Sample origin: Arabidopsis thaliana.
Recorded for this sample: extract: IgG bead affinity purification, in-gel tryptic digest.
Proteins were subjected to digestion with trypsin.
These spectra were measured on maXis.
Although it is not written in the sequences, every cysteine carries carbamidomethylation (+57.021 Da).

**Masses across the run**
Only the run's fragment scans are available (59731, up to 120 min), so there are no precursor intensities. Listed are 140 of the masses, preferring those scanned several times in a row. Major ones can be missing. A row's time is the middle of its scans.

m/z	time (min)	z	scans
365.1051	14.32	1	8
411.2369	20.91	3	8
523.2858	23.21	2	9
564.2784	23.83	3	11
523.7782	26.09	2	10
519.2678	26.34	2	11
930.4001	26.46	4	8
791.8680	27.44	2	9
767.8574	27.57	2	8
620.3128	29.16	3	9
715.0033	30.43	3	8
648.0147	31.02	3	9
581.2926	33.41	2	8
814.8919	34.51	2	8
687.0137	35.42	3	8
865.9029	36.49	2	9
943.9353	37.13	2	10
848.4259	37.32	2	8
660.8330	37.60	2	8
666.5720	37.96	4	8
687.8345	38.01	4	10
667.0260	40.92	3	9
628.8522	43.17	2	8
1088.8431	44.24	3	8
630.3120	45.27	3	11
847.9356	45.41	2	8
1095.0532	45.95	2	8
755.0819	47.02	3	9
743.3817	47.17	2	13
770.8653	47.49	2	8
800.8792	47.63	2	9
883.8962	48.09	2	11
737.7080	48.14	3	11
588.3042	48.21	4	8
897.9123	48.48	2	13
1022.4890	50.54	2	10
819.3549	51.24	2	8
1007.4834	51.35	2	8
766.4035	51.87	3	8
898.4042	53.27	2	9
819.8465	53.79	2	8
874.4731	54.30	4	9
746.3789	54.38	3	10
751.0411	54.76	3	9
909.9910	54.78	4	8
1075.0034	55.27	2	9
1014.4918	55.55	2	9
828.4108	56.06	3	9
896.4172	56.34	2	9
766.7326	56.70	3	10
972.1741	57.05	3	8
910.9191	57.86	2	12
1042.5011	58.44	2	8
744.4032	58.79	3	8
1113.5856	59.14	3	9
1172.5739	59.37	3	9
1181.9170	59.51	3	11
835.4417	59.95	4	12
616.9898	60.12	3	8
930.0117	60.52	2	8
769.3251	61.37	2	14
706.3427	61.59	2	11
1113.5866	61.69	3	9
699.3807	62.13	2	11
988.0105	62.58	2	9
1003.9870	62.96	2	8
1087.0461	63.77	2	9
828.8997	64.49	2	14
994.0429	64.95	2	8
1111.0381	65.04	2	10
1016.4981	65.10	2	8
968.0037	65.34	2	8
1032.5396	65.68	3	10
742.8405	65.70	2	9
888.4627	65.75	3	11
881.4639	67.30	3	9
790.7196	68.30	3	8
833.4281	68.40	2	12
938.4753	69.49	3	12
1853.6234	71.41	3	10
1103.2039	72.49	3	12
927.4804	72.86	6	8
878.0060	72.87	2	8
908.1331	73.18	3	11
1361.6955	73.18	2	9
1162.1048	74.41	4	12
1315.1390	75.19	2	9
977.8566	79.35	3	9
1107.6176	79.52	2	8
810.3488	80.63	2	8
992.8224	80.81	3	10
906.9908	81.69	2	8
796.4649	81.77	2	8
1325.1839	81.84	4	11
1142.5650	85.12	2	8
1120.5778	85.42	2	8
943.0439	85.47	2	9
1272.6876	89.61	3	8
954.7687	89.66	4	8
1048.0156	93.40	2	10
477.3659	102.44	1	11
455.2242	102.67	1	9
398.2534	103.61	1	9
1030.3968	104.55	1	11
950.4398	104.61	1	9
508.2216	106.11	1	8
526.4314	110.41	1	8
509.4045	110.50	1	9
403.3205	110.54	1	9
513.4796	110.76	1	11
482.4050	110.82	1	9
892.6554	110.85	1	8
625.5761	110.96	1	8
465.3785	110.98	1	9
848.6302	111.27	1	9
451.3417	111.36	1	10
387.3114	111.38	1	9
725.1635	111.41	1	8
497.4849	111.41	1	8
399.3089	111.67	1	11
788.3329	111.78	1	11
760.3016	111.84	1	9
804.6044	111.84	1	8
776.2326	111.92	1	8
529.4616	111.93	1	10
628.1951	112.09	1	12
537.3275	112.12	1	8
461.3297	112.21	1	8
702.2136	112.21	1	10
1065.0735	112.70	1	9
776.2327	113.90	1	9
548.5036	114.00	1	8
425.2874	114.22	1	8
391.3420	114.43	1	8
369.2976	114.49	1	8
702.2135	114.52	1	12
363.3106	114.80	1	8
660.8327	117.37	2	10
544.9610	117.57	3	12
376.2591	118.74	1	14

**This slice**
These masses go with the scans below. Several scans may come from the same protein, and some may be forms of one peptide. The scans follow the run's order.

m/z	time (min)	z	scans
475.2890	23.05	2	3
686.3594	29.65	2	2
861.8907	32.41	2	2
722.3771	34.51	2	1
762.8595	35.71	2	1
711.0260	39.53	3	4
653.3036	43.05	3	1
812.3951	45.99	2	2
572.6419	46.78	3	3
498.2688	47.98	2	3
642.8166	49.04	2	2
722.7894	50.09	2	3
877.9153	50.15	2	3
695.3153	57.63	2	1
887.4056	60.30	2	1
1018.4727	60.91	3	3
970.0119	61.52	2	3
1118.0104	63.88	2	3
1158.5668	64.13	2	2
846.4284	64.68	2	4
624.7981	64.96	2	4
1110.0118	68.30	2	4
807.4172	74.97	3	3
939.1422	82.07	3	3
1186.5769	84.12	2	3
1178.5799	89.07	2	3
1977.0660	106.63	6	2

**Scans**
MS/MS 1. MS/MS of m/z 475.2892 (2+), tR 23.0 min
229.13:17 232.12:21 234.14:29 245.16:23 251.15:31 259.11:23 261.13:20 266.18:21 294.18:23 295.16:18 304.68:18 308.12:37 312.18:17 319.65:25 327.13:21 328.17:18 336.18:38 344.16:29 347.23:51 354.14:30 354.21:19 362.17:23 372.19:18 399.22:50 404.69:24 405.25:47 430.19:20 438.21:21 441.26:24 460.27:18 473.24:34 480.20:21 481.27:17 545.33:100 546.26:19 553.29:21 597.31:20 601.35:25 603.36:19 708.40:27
Proposed peptide: LKYPTLSK
Conf.: long shot
Not ruled out: nothing close
Source protein: Zinc finger BED domain-containing protein DAYSLEEPER (HAT, Q9M2N5), if the peptide is right
Annotation: 234.14 y2+, 347.23 y3+, 545.33 y5+, 708.40 y6+, 405.25 b3+, 603.36 b5+, 399.22 internal PTLS

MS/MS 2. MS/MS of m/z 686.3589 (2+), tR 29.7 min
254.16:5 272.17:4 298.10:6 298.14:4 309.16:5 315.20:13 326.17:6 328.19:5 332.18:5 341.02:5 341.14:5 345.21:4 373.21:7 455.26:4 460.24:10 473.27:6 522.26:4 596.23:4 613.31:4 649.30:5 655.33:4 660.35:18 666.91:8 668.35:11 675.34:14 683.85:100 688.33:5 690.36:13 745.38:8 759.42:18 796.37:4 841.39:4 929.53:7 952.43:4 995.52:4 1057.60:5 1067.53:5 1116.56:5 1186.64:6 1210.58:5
Proposed peptide: GQEGAGIVTVSPEK
Conf.: near certain
Not ruled out: nothing close
Source protein: Amidophosphoribosyltransferase 1, chloroplastic (ASE1, Q9SI61)
Annotation: 373.21 y3+, 460.24 y4+, 660.35 y6+, 759.42 y7+, 929.53 y9+, 1057.60 y11+, 1186.64 y12+, 298.10 b3-NH3+, 796.37 b9-NH3+

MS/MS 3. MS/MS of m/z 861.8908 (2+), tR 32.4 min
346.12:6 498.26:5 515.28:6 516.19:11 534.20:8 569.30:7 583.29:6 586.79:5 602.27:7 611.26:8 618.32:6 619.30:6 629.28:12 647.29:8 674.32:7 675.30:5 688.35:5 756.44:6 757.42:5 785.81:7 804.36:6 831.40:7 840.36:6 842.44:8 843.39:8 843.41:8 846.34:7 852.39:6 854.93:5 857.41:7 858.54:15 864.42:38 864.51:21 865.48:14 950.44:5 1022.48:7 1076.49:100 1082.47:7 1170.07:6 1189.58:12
Proposed peptide: TEDTSLPDSSAEM[Oxidation]VPK
Conf.: very likely
Not ruled out: nothing close
Source protein: Similarity to transcription regulator (Q9FK48)
Annotation: 864.42 y8+, 1076.49 y10+, 1189.58 y11+, 346.12 b3+, 534.20 b5+, 647.29 b6+, 516.19 b5-H2O+, 629.28 b6-H2O+, 619.30 a6+

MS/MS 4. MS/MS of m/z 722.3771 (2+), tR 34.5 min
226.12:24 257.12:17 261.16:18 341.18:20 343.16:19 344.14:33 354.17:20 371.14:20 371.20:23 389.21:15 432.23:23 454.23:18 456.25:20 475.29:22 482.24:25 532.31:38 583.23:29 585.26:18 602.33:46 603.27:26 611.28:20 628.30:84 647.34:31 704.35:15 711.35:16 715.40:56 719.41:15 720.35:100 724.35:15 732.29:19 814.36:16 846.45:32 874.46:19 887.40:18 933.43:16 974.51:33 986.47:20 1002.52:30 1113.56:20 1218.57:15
Proposed peptide: EALQGANLN[Deamidated]GSQIK
Conf.: very likely
Not ruled out: nothing close
Source protein: Flowering time control protein FPA (FPA, Q8LPQ9)
Annotation: 475.29 y4+, 532.31 y5+, 647.34 y6+, 874.46 y8+, 1002.52 y10+, 1113.56 y11-NH3+

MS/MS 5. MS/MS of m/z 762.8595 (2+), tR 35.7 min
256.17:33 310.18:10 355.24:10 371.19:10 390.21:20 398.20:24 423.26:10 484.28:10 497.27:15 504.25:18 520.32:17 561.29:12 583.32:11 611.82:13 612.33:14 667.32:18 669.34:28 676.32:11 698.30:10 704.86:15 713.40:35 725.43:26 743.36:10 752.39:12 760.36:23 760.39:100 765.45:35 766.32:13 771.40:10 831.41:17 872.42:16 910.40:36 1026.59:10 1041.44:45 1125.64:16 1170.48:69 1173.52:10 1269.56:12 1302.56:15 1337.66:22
Proposed peptide: AALVEMNEYNASGR
Conf.: near certain
Not ruled out: nothing close
Source protein: Factor of DNA methylation 2 (FDM2, F4JH53)
Annotation: 390.21 y4+, 504.25 y5+, 667.32 y6+, 910.40 y8+, 1041.44 y9+, 1170.48 y10+, 1269.56 y11+, 256.17 b3+, 355.24 b4+, 484.28 b5+

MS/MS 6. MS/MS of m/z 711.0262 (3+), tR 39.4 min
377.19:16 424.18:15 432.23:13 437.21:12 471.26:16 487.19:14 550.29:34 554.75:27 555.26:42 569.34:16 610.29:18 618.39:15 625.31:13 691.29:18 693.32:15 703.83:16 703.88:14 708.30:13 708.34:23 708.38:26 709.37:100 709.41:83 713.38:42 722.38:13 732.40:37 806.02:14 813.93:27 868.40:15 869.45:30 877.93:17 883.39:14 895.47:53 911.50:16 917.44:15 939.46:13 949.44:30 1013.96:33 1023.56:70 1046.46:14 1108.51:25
Proposed peptide: RVEAIYYKPQEVYDAMR
Conf.: very likely
Not ruled out: nothing close
Source protein: Eukaryotic translation initiation factor 3 subunit C (TIF3C1, O49160)
Annotation: 377.19 y3+, 883.39 y7+, 1108.51 y9+, 554.75 y9++, 569.34 b5+, 732.40 b6+, 895.47 b7+, 1023.56 b8+, 877.93 b14++, 610.29 y10-NH3++

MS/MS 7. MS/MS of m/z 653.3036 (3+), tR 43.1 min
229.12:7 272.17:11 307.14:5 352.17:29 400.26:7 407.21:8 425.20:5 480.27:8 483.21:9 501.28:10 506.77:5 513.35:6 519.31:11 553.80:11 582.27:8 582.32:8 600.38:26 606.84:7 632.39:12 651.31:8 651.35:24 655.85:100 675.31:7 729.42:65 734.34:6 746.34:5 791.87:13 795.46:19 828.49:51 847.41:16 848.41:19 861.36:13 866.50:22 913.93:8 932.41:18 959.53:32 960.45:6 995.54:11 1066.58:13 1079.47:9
Proposed peptide: MMINEELHASWDQPTR
Conf.: very likely
Not ruled out: nothing close
Source protein: Eukaryotic translation initiation factor 3 subunit C (TIF3C1, O49160)
Annotation: 501.28 y4+, 960.45 y8+, 791.87 y13++, 848.41 y14++, 913.93 y15++
Likely also present: DLFADAEQDQR, charge 2, m/z 654.30; its peaks: 229.12 b2+, 675.31 y5+, 746.34 y6+, 861.36 y7+, 932.41 y8+, 1079.47 y9+

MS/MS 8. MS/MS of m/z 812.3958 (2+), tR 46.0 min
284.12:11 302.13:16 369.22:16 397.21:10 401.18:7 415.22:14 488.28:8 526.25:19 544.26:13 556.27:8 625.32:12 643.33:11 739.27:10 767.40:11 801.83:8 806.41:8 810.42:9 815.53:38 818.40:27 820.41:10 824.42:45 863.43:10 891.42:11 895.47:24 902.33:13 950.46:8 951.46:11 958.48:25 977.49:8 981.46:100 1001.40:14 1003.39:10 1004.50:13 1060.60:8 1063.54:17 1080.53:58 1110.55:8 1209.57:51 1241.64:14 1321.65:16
Proposed peptide: ETALEVYNDTAEIR
Conf.: very likely
Not ruled out: nothing close
Source protein: Zinc finger BED domain-containing protein DAYSLEEPER (HAT, Q9M2N5)
Annotation: 488.28 y4+, 818.40 y7+, 981.46 y8+, 1080.53 y9+, 1209.57 y10+, 302.13 b3+, 415.22 b4+, 544.26 b5+, 643.33 b6+, 284.12 b3-H2O+, 397.21 b4-H2O+, 526.25 b5-H2O+, 625.32 b6-H2O+

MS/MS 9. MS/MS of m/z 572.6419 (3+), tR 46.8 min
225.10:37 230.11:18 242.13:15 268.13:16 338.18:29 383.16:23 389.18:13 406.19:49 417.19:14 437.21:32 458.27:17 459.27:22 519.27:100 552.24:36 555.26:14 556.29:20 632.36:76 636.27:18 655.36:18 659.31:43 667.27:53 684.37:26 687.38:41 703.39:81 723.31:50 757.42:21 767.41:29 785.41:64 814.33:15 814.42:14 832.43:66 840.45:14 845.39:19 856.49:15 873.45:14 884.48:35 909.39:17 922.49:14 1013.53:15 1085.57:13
Proposed peptide: TSLRPETVEALICAR
Conf.: near certain
Not ruled out: nothing close
Source protein: Zinc finger BED domain-containing protein DAYSLEEPER (HAT, Q9M2N5)
Annotation: 406.19 y3+, 519.27 y4+, 632.36 y5+, 703.39 y6+, 832.43 y7+, 458.27 b4+, 684.37 b6+, 785.41 b7+, 884.48 b8+, 1013.53 b9+, 814.42 y7-H2O+, 767.41 b7-H2O+, 757.42 a7+, 856.49 a8+

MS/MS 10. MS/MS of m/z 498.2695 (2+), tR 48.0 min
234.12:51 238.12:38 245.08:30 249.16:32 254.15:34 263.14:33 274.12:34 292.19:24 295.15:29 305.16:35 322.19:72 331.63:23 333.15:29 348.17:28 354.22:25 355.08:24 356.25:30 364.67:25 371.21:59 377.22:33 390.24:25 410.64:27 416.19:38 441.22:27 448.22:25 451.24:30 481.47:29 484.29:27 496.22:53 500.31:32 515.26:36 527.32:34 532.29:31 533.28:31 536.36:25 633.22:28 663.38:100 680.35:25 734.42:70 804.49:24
Proposed peptide: NFALVEFR
Conf.: very likely
Not ruled out: nothing close
Source protein: Flowering time control protein FPA (FPA, Q8LPQ9)
Annotation: 322.19 y2+, 451.24 y3+, 663.38 y5+, 734.42 y6+, 333.15 b3+, 532.29 y4-H2O+, 533.28 y4-NH3+, 234.12 a2+, 305.16 a3+

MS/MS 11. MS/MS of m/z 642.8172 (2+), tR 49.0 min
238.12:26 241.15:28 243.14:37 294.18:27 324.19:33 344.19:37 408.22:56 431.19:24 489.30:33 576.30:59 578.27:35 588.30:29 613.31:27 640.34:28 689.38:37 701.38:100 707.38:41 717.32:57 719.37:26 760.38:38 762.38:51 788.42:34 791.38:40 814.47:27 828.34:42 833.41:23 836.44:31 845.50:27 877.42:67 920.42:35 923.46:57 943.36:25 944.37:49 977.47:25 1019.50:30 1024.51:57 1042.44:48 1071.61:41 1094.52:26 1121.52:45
Proposed peptide: YPTSELWNFK
Conf.: near certain
Not ruled out: nothing close
Source protein: Factor of DNA methylation 2 (FDM2, F4JH53)
Annotation: 294.18 y2+, 408.22 y3+, 707.38 y5+, 836.44 y6+, 923.46 y7+, 1024.51 y8+, 877.42 b7+, 431.19 b4-H2O+, 1121.52 b9-NH3+

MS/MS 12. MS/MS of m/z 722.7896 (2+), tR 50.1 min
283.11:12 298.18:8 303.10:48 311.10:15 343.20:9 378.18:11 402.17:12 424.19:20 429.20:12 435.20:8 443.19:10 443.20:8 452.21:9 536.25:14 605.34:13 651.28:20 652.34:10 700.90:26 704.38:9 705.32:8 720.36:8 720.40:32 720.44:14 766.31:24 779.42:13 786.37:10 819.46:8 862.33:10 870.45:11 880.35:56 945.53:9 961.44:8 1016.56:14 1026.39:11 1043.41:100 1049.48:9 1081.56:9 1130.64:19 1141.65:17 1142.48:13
Proposed peptide: [Acetyl]-MEVYNDDTEMR
Conf.: near certain
Not ruled out: nothing close
Source protein: Zinc finger BED domain-containing protein DAYSLEEPER (HAT, Q9M2N5)
Annotation: 435.20 y3+, 536.25 y4+, 651.28 y5+, 766.31 y6+, 880.35 y7+, 1043.41 y8+, 1142.48 y9+, 303.10 b2+, 402.17 b3+, 862.33 y7-H2O+, 1026.39 y8-NH3+

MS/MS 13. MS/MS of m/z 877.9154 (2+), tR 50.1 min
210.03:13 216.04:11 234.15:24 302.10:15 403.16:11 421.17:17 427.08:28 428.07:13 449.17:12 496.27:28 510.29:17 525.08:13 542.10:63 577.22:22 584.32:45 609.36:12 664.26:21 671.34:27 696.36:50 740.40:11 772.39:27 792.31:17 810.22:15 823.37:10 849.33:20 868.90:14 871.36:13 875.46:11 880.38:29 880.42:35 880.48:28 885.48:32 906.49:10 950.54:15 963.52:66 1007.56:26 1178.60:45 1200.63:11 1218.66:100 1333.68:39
Proposed peptide: ADDFQSQGPIGEYLSK
Conf.: near certain
Not ruled out: nothing close
Source protein: Factor of DNA methylation 2 (FDM2, F4JH53)
Annotation: 234.15 y2+, 510.29 y4+, 696.36 y6+, 906.49 y8+, 963.52 y9+, 1178.60 y11+, 302.10 b3+, 449.17 b4+, 577.22 b5+, 664.26 b6+, 792.31 b7+, 849.33 b8+, 421.17 a4+, 868.90 parent-H2O++
Likely also present: RIEENTAAMAAADDWVLTSPPAGSR, charge 3, m/z 877.10; its peaks: 584.32 y6+, 671.34 y7+, 772.39 y8+, 885.48 y9+

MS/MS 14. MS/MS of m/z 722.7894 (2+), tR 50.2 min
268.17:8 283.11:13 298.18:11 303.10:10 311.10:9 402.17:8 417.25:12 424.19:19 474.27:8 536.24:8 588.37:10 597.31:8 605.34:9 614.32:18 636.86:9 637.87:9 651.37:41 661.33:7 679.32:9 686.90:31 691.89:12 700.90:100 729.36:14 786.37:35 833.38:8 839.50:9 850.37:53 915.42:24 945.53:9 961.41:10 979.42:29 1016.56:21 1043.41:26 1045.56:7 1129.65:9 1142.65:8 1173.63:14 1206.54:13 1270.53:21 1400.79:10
The same precursor as scan 12 and at about the same time. Recurring here: that scan's b2+, b3+, y4+ and y8+.
Proposed peptide: [Acetyl]-MEVYNDDTEMR
Conf.: very likely
Not ruled out: nothing close
Source protein: Zinc finger BED domain-containing protein DAYSLEEPER (HAT, Q9M2N5)
Annotation: 536.24 y4+, 1043.41 y8+, 303.10 b2+, 402.17 b3+

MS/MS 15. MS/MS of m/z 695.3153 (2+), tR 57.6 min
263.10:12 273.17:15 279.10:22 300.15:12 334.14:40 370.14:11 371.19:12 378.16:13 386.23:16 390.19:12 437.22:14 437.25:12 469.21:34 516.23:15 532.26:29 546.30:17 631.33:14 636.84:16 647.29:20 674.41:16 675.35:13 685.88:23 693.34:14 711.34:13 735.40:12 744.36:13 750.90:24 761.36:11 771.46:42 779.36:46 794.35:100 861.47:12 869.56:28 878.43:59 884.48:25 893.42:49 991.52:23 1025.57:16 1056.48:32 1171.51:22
Proposed peptide: AFDYVFDMEPR
Conf.: very likely
Not ruled out: nothing close
Source protein: Zinc finger BED domain-containing protein DAYSLEEPER (HAT, Q9M2N5)
Annotation: 532.26 y4+, 647.29 y5+, 794.35 y6+, 893.42 y7+, 1056.48 y8+, 1171.51 y9+, 334.14 b3+

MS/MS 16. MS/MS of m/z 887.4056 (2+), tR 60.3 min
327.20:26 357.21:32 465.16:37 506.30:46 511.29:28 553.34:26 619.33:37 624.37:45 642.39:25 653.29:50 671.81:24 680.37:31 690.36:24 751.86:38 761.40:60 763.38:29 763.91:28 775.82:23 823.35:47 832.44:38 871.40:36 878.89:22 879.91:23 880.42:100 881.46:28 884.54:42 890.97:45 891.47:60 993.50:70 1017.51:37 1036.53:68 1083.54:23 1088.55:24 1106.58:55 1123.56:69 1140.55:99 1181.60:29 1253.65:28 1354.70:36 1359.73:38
Proposed peptide: FDSDWSGFAAATELEK
Conf.: very likely
Not ruled out: nothing close
Source protein: Factor of DNA methylation 2 (FDM2, F4JH53)
Annotation: 619.33 y5+, 690.36 y6+, 761.40 y7+, 832.44 y8+, 1036.53 y10+, 1123.56 y11+, 465.16 b4+, 878.89 parent-NH3++

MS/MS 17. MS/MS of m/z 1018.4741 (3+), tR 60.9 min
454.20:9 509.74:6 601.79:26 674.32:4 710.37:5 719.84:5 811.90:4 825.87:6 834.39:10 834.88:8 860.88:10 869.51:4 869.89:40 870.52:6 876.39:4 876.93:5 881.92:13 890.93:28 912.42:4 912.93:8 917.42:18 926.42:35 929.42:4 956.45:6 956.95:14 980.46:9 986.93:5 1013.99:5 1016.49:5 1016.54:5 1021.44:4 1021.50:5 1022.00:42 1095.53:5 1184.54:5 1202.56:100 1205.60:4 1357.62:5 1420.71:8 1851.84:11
Proposed peptide: TVDDGIHELFTEYM[Oxidation]ALPSPQNTTSEGGK
Conf.: toss-up
Not ruled out: nothing close
Source protein: Zinc finger BED domain-containing protein DAYSLEEPER (HAT, Q9M2N5), if the peptide is right
Annotation: 509.74 y10++, 1202.56 y12+, 601.79 y12++, 980.46 b9+, 1357.62 b12+, 869.89 b15++, 1851.84 b16+, 926.42 b16++, 860.88 b15-H2O++, 917.42 b16-H2O++

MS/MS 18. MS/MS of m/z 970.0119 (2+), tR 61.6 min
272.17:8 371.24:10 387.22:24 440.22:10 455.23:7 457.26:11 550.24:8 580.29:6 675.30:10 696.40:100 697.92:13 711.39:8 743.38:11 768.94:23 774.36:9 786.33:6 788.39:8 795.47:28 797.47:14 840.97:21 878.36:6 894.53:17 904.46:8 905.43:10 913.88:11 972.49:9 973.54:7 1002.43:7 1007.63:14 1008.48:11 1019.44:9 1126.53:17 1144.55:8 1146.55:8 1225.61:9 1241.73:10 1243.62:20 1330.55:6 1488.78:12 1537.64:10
Proposed peptide: EESGPPTSFIVVPEVVPR
Conf.: near certain
Not ruled out: nothing close
Source protein: Eukaryotic translation initiation factor 3 subunit C (TIF3C1, O49160)
Annotation: 272.17 y2+, 371.24 y3+, 696.40 y6+, 795.47 y7+, 894.53 y8+, 1007.63 y9+, 1241.73 y11+, 768.94 y14++, 797.47 y15++, 840.97 y16++, 1144.55 b11+, 1243.62 b12+, 1126.53 b11-H2O+, 1225.61 b12-H2O+

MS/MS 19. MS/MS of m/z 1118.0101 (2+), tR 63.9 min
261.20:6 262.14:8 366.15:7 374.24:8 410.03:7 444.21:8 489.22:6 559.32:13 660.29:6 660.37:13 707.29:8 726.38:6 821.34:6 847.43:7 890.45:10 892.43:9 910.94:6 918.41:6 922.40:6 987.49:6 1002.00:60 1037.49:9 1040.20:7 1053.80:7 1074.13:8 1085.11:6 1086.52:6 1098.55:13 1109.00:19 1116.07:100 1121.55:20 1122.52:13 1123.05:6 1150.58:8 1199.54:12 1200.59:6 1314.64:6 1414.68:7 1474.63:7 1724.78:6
Proposed peptide: ADGLSDFDTYIM[Oxidation]ETTGQNLK
Conf.: very likely
Not ruled out: nothing close
Source protein: Zinc finger BED domain-containing protein DAYSLEEPER (HAT, Q9M2N5)
Annotation: 374.24 y3+, 559.32 y5+, 660.37 y6+, 890.45 y8+, 1037.49 y9+, 1150.58 y10+, 1414.68 y12+, 444.21 b5+, 821.34 b8+, 1474.63 b13+, 1109.00 parent-H2O++

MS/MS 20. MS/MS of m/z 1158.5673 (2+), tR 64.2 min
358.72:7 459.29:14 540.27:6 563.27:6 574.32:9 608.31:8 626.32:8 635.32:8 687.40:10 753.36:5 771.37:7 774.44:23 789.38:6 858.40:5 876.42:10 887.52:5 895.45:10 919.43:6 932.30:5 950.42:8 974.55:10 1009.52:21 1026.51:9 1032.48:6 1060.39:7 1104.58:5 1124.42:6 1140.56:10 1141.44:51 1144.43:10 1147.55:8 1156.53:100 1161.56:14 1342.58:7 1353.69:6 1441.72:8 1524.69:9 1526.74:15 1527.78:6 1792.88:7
Proposed peptide: TYLFTYSSSYESLSLDQLAK
Conf.: near certain
Not ruled out: nothing close
Source protein: Eukaryotic translation initiation factor 3 subunit C (TIF3C1, O49160)
Annotation: 459.29 y4+, 574.32 y5+, 687.40 y6+, 774.44 y7+, 887.52 y8+, 974.55 y9+, 1353.69 y12+, 1527.78 y14+, 1026.51 y18++, 626.32 b5+, 789.38 b6+, 876.42 b7+, 1342.58 b11+, 608.31 b5-H2O+, 771.37 b6-H2O+, 858.40 b7-H2O+, 1032.48 b9-H2O+, 1524.69 b13-H2O+

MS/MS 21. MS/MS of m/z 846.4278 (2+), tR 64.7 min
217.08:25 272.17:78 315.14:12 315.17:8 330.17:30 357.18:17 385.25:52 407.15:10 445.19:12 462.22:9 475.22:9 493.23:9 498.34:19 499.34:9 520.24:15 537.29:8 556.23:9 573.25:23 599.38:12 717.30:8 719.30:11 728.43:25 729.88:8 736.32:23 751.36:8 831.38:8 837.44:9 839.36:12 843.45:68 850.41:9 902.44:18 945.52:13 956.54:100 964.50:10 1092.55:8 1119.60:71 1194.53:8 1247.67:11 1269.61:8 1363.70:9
Proposed peptide: SELDQYLDETLLPR
Conf.: near certain
Not ruled out: nothing close
Source protein: Zinc finger BED domain-containing protein DAYSLEEPER (HAT, Q9M2N5)
Annotation: 272.17 y2+, 385.25 y3+, 498.34 y4+, 599.38 y5+, 728.43 y6+, 843.45 y7+, 956.54 y8+, 1119.60 y9+, 1247.67 y10+, 217.08 b2+, 330.17 b3+, 445.19 b4+, 573.25 b5+, 736.32 b6+, 1194.53 b10+, 729.88 y12-NH3++, 556.23 b5-NH3+, 831.38 b7-H2O+, 357.18 internal LDQ, 520.24 internal LDQY

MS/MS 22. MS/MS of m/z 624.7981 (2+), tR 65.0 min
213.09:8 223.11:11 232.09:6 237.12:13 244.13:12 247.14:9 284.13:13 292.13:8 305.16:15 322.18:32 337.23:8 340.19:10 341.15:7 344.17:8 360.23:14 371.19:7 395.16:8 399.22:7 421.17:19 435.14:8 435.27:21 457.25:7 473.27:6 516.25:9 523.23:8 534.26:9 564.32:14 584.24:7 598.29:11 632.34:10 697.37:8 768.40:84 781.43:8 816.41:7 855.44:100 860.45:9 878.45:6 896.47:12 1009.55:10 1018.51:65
Proposed peptide: DFASYTEFLR
Conf.: likely
Not ruled out: nothing close
Source protein: Flowering time control protein FPA (FPA, Q8LPQ9), if the peptide is right
Annotation: 435.27 y3+, 564.32 y4+, 421.17 b4+, 584.24 b5+

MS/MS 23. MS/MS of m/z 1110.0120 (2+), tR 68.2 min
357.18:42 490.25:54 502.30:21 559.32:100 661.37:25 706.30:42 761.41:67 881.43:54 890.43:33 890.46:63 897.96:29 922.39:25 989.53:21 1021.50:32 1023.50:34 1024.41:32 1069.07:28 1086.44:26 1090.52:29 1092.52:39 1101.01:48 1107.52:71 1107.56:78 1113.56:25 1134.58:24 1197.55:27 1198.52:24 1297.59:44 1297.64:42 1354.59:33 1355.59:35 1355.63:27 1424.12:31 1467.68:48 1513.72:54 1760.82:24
Against scan 19, the neutral mass is about 16.00 Da lighter. The peaks in common include scan 19's y5+ and y8+. Shifted by that mass: scan 19's y9+ to 1021.50, y10+ to 1134.58.
Proposed peptide: ADGLSDFDTYIMETTGQNLK
Conf.: very likely
Not ruled out: nothing close
Source protein: Zinc finger BED domain-containing protein DAYSLEEPER (HAT, Q9M2N5)
Annotation: 502.30 y4+, 559.32 y5+, 761.41 y7+, 890.46 y8+, 1021.50 y9+, 1134.58 y10+, 1297.64 y11+, 1513.72 y13+, 357.18 b4+, 706.30 b7+, 922.39 b9+, 1198.52 b11+, 1101.01 parent-H2O++

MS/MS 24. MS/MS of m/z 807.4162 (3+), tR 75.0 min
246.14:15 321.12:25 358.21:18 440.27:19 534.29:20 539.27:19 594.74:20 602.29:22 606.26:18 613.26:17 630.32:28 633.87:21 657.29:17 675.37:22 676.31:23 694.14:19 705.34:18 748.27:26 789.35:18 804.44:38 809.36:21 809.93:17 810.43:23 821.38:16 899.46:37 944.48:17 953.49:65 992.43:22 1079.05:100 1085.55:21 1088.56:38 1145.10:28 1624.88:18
Proposed peptide: no reliable match

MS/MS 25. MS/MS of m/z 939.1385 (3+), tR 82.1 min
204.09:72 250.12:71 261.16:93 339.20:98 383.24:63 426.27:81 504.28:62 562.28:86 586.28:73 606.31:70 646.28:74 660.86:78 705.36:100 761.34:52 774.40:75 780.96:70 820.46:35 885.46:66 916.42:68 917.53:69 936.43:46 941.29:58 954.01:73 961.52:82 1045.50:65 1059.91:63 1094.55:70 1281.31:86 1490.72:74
Proposed peptide: unknown

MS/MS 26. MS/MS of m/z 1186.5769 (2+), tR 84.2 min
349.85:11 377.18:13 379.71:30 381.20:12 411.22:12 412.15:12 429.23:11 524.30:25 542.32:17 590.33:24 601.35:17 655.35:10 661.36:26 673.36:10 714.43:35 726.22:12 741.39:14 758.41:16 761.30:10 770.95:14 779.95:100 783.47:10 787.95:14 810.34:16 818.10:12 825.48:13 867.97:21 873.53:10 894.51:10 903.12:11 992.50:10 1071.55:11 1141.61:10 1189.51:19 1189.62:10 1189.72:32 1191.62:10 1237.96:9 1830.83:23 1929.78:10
Proposed peptide: DILSIPVSAAAFDYVFDM[Oxidation]EPR
Conf.: toss-up
Not ruled out: nothing close
Source protein: Zinc finger BED domain-containing protein DAYSLEEPER (HAT, Q9M2N5), if the peptide is right
Annotation: 810.34 y6+, 1830.83 y16+, 429.23 b4+, 542.32 b5+, 825.48 b8+, 411.22 b4-H2O+, 524.30 b5-H2O+

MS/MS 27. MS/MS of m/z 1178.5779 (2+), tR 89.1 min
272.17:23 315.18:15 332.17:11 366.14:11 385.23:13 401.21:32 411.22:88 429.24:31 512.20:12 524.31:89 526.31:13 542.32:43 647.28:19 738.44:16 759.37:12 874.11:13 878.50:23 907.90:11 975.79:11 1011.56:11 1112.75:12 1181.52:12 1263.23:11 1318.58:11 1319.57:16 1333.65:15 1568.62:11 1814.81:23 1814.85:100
Proposed peptide: DILSIPVSAAAFDYVFDMEPR
Conf.: very likely
Not ruled out: nothing close
Source protein: Zinc finger BED domain-containing protein DAYSLEEPER (HAT, Q9M2N5)
Annotation: 272.17 y2+, 401.21 y3+, 647.28 y5+, 1318.58 y10+, 1814.85 y16+, 429.24 b4+, 542.32 b5+, 738.44 b7+, 411.22 b4-H2O+, 524.31 b5-H2O+, 878.50 b9-H2O+, 1319.57 y10+ 13C

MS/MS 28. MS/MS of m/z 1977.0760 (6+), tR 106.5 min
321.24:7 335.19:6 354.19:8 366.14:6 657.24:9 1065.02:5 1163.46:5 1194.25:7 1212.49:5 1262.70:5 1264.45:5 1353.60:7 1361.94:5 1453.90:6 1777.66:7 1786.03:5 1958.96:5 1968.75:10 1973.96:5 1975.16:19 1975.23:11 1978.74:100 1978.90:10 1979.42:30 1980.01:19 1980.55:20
Proposed peptide: unidentified

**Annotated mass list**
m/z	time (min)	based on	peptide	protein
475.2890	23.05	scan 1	LKYPTLSK (only a guess)	HAT, if the peptide is right
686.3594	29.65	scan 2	GQEGAGIVTVSPEK	ASE1
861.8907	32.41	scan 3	TEDTSLPDSSAEM[Oxidation]VPK	Similarity to transcription regulator (Q9FK48)
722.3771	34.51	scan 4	EALQGANLN[Deamidated]GSQIK	FPA
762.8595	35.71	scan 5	AALVEMNEYNASGR	FDM2
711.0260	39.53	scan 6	RVEAIYYKPQEVYDAMR	TIF3C1
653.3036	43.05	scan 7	MMINEELHASWDQPTR	TIF3C1
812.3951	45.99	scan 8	ETALEVYNDTAEIR	HAT
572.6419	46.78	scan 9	TSLRPETVEALICAR	HAT
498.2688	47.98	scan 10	NFALVEFR	FPA
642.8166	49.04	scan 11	YPTSELWNFK	FDM2
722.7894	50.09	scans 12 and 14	[Acetyl]-MEVYNDDTEMR	HAT
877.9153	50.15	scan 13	ADDFQSQGPIGEYLSK	FDM2
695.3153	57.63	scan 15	AFDYVFDMEPR	HAT
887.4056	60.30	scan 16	FDSDWSGFAAATELEK	FDM2
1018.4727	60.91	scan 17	TVDDGIHELFTEYM[Oxidation]ALPSPQNTTSEGGK (uncertain)	HAT, if the peptide is right
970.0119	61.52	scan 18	EESGPPTSFIVVPEVVPR	TIF3C1
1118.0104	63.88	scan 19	ADGLSDFDTYIM[Oxidation]ETTGQNLK	HAT
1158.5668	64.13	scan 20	TYLFTYSSSYESLSLDQLAK	TIF3C1
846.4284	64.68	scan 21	SELDQYLDETLLPR	HAT
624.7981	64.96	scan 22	DFASYTEFLR (uncertain)	FPA, if the peptide is right
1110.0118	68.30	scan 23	ADGLSDFDTYIMETTGQNLK	HAT
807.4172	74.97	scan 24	unknown	-
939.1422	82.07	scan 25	unknown	-
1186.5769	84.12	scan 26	DILSIPVSAAAFDYVFDM[Oxidation]EPR (uncertain)	HAT, if the peptide is right
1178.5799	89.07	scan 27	DILSIPVSAAAFDYVFDMEPR	HAT
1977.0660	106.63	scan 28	unknown	-

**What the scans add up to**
- Scans 4 and 10: 2 peptides of Flowering time control protein FPA (FPA, Q8LPQ9). These scans cover residues 71-84 and 245-252 of its 901 residues. Scan 22 may belong here too.
- Scans 5, 11, 13 and 16: 4 peptides of Factor of DNA methylation 2 (FDM2, F4JH53). These scans cover residues 175-190, 220-235 and 586-609 of its 635 residues.
- Scans 6, 7, 18 and 20: 4 peptides of Eukaryotic translation initiation factor 3 subunit C (TIF3C1, O49160). These scans cover residues 418-434, 451-468, 717-736 and 752-767 of its 900 residues.
- Scans 8, 9, 12, 14, 15, 19, 21, 23 and 27: 7 peptides of Zinc finger BED domain-containing protein DAYSLEEPER (HAT, Q9M2N5). These scans cover residues 1-11, 20-33, 571-604, 630-650 and 657-671 of its 696 residues. Scans 1, 17 and 26 may belong here too.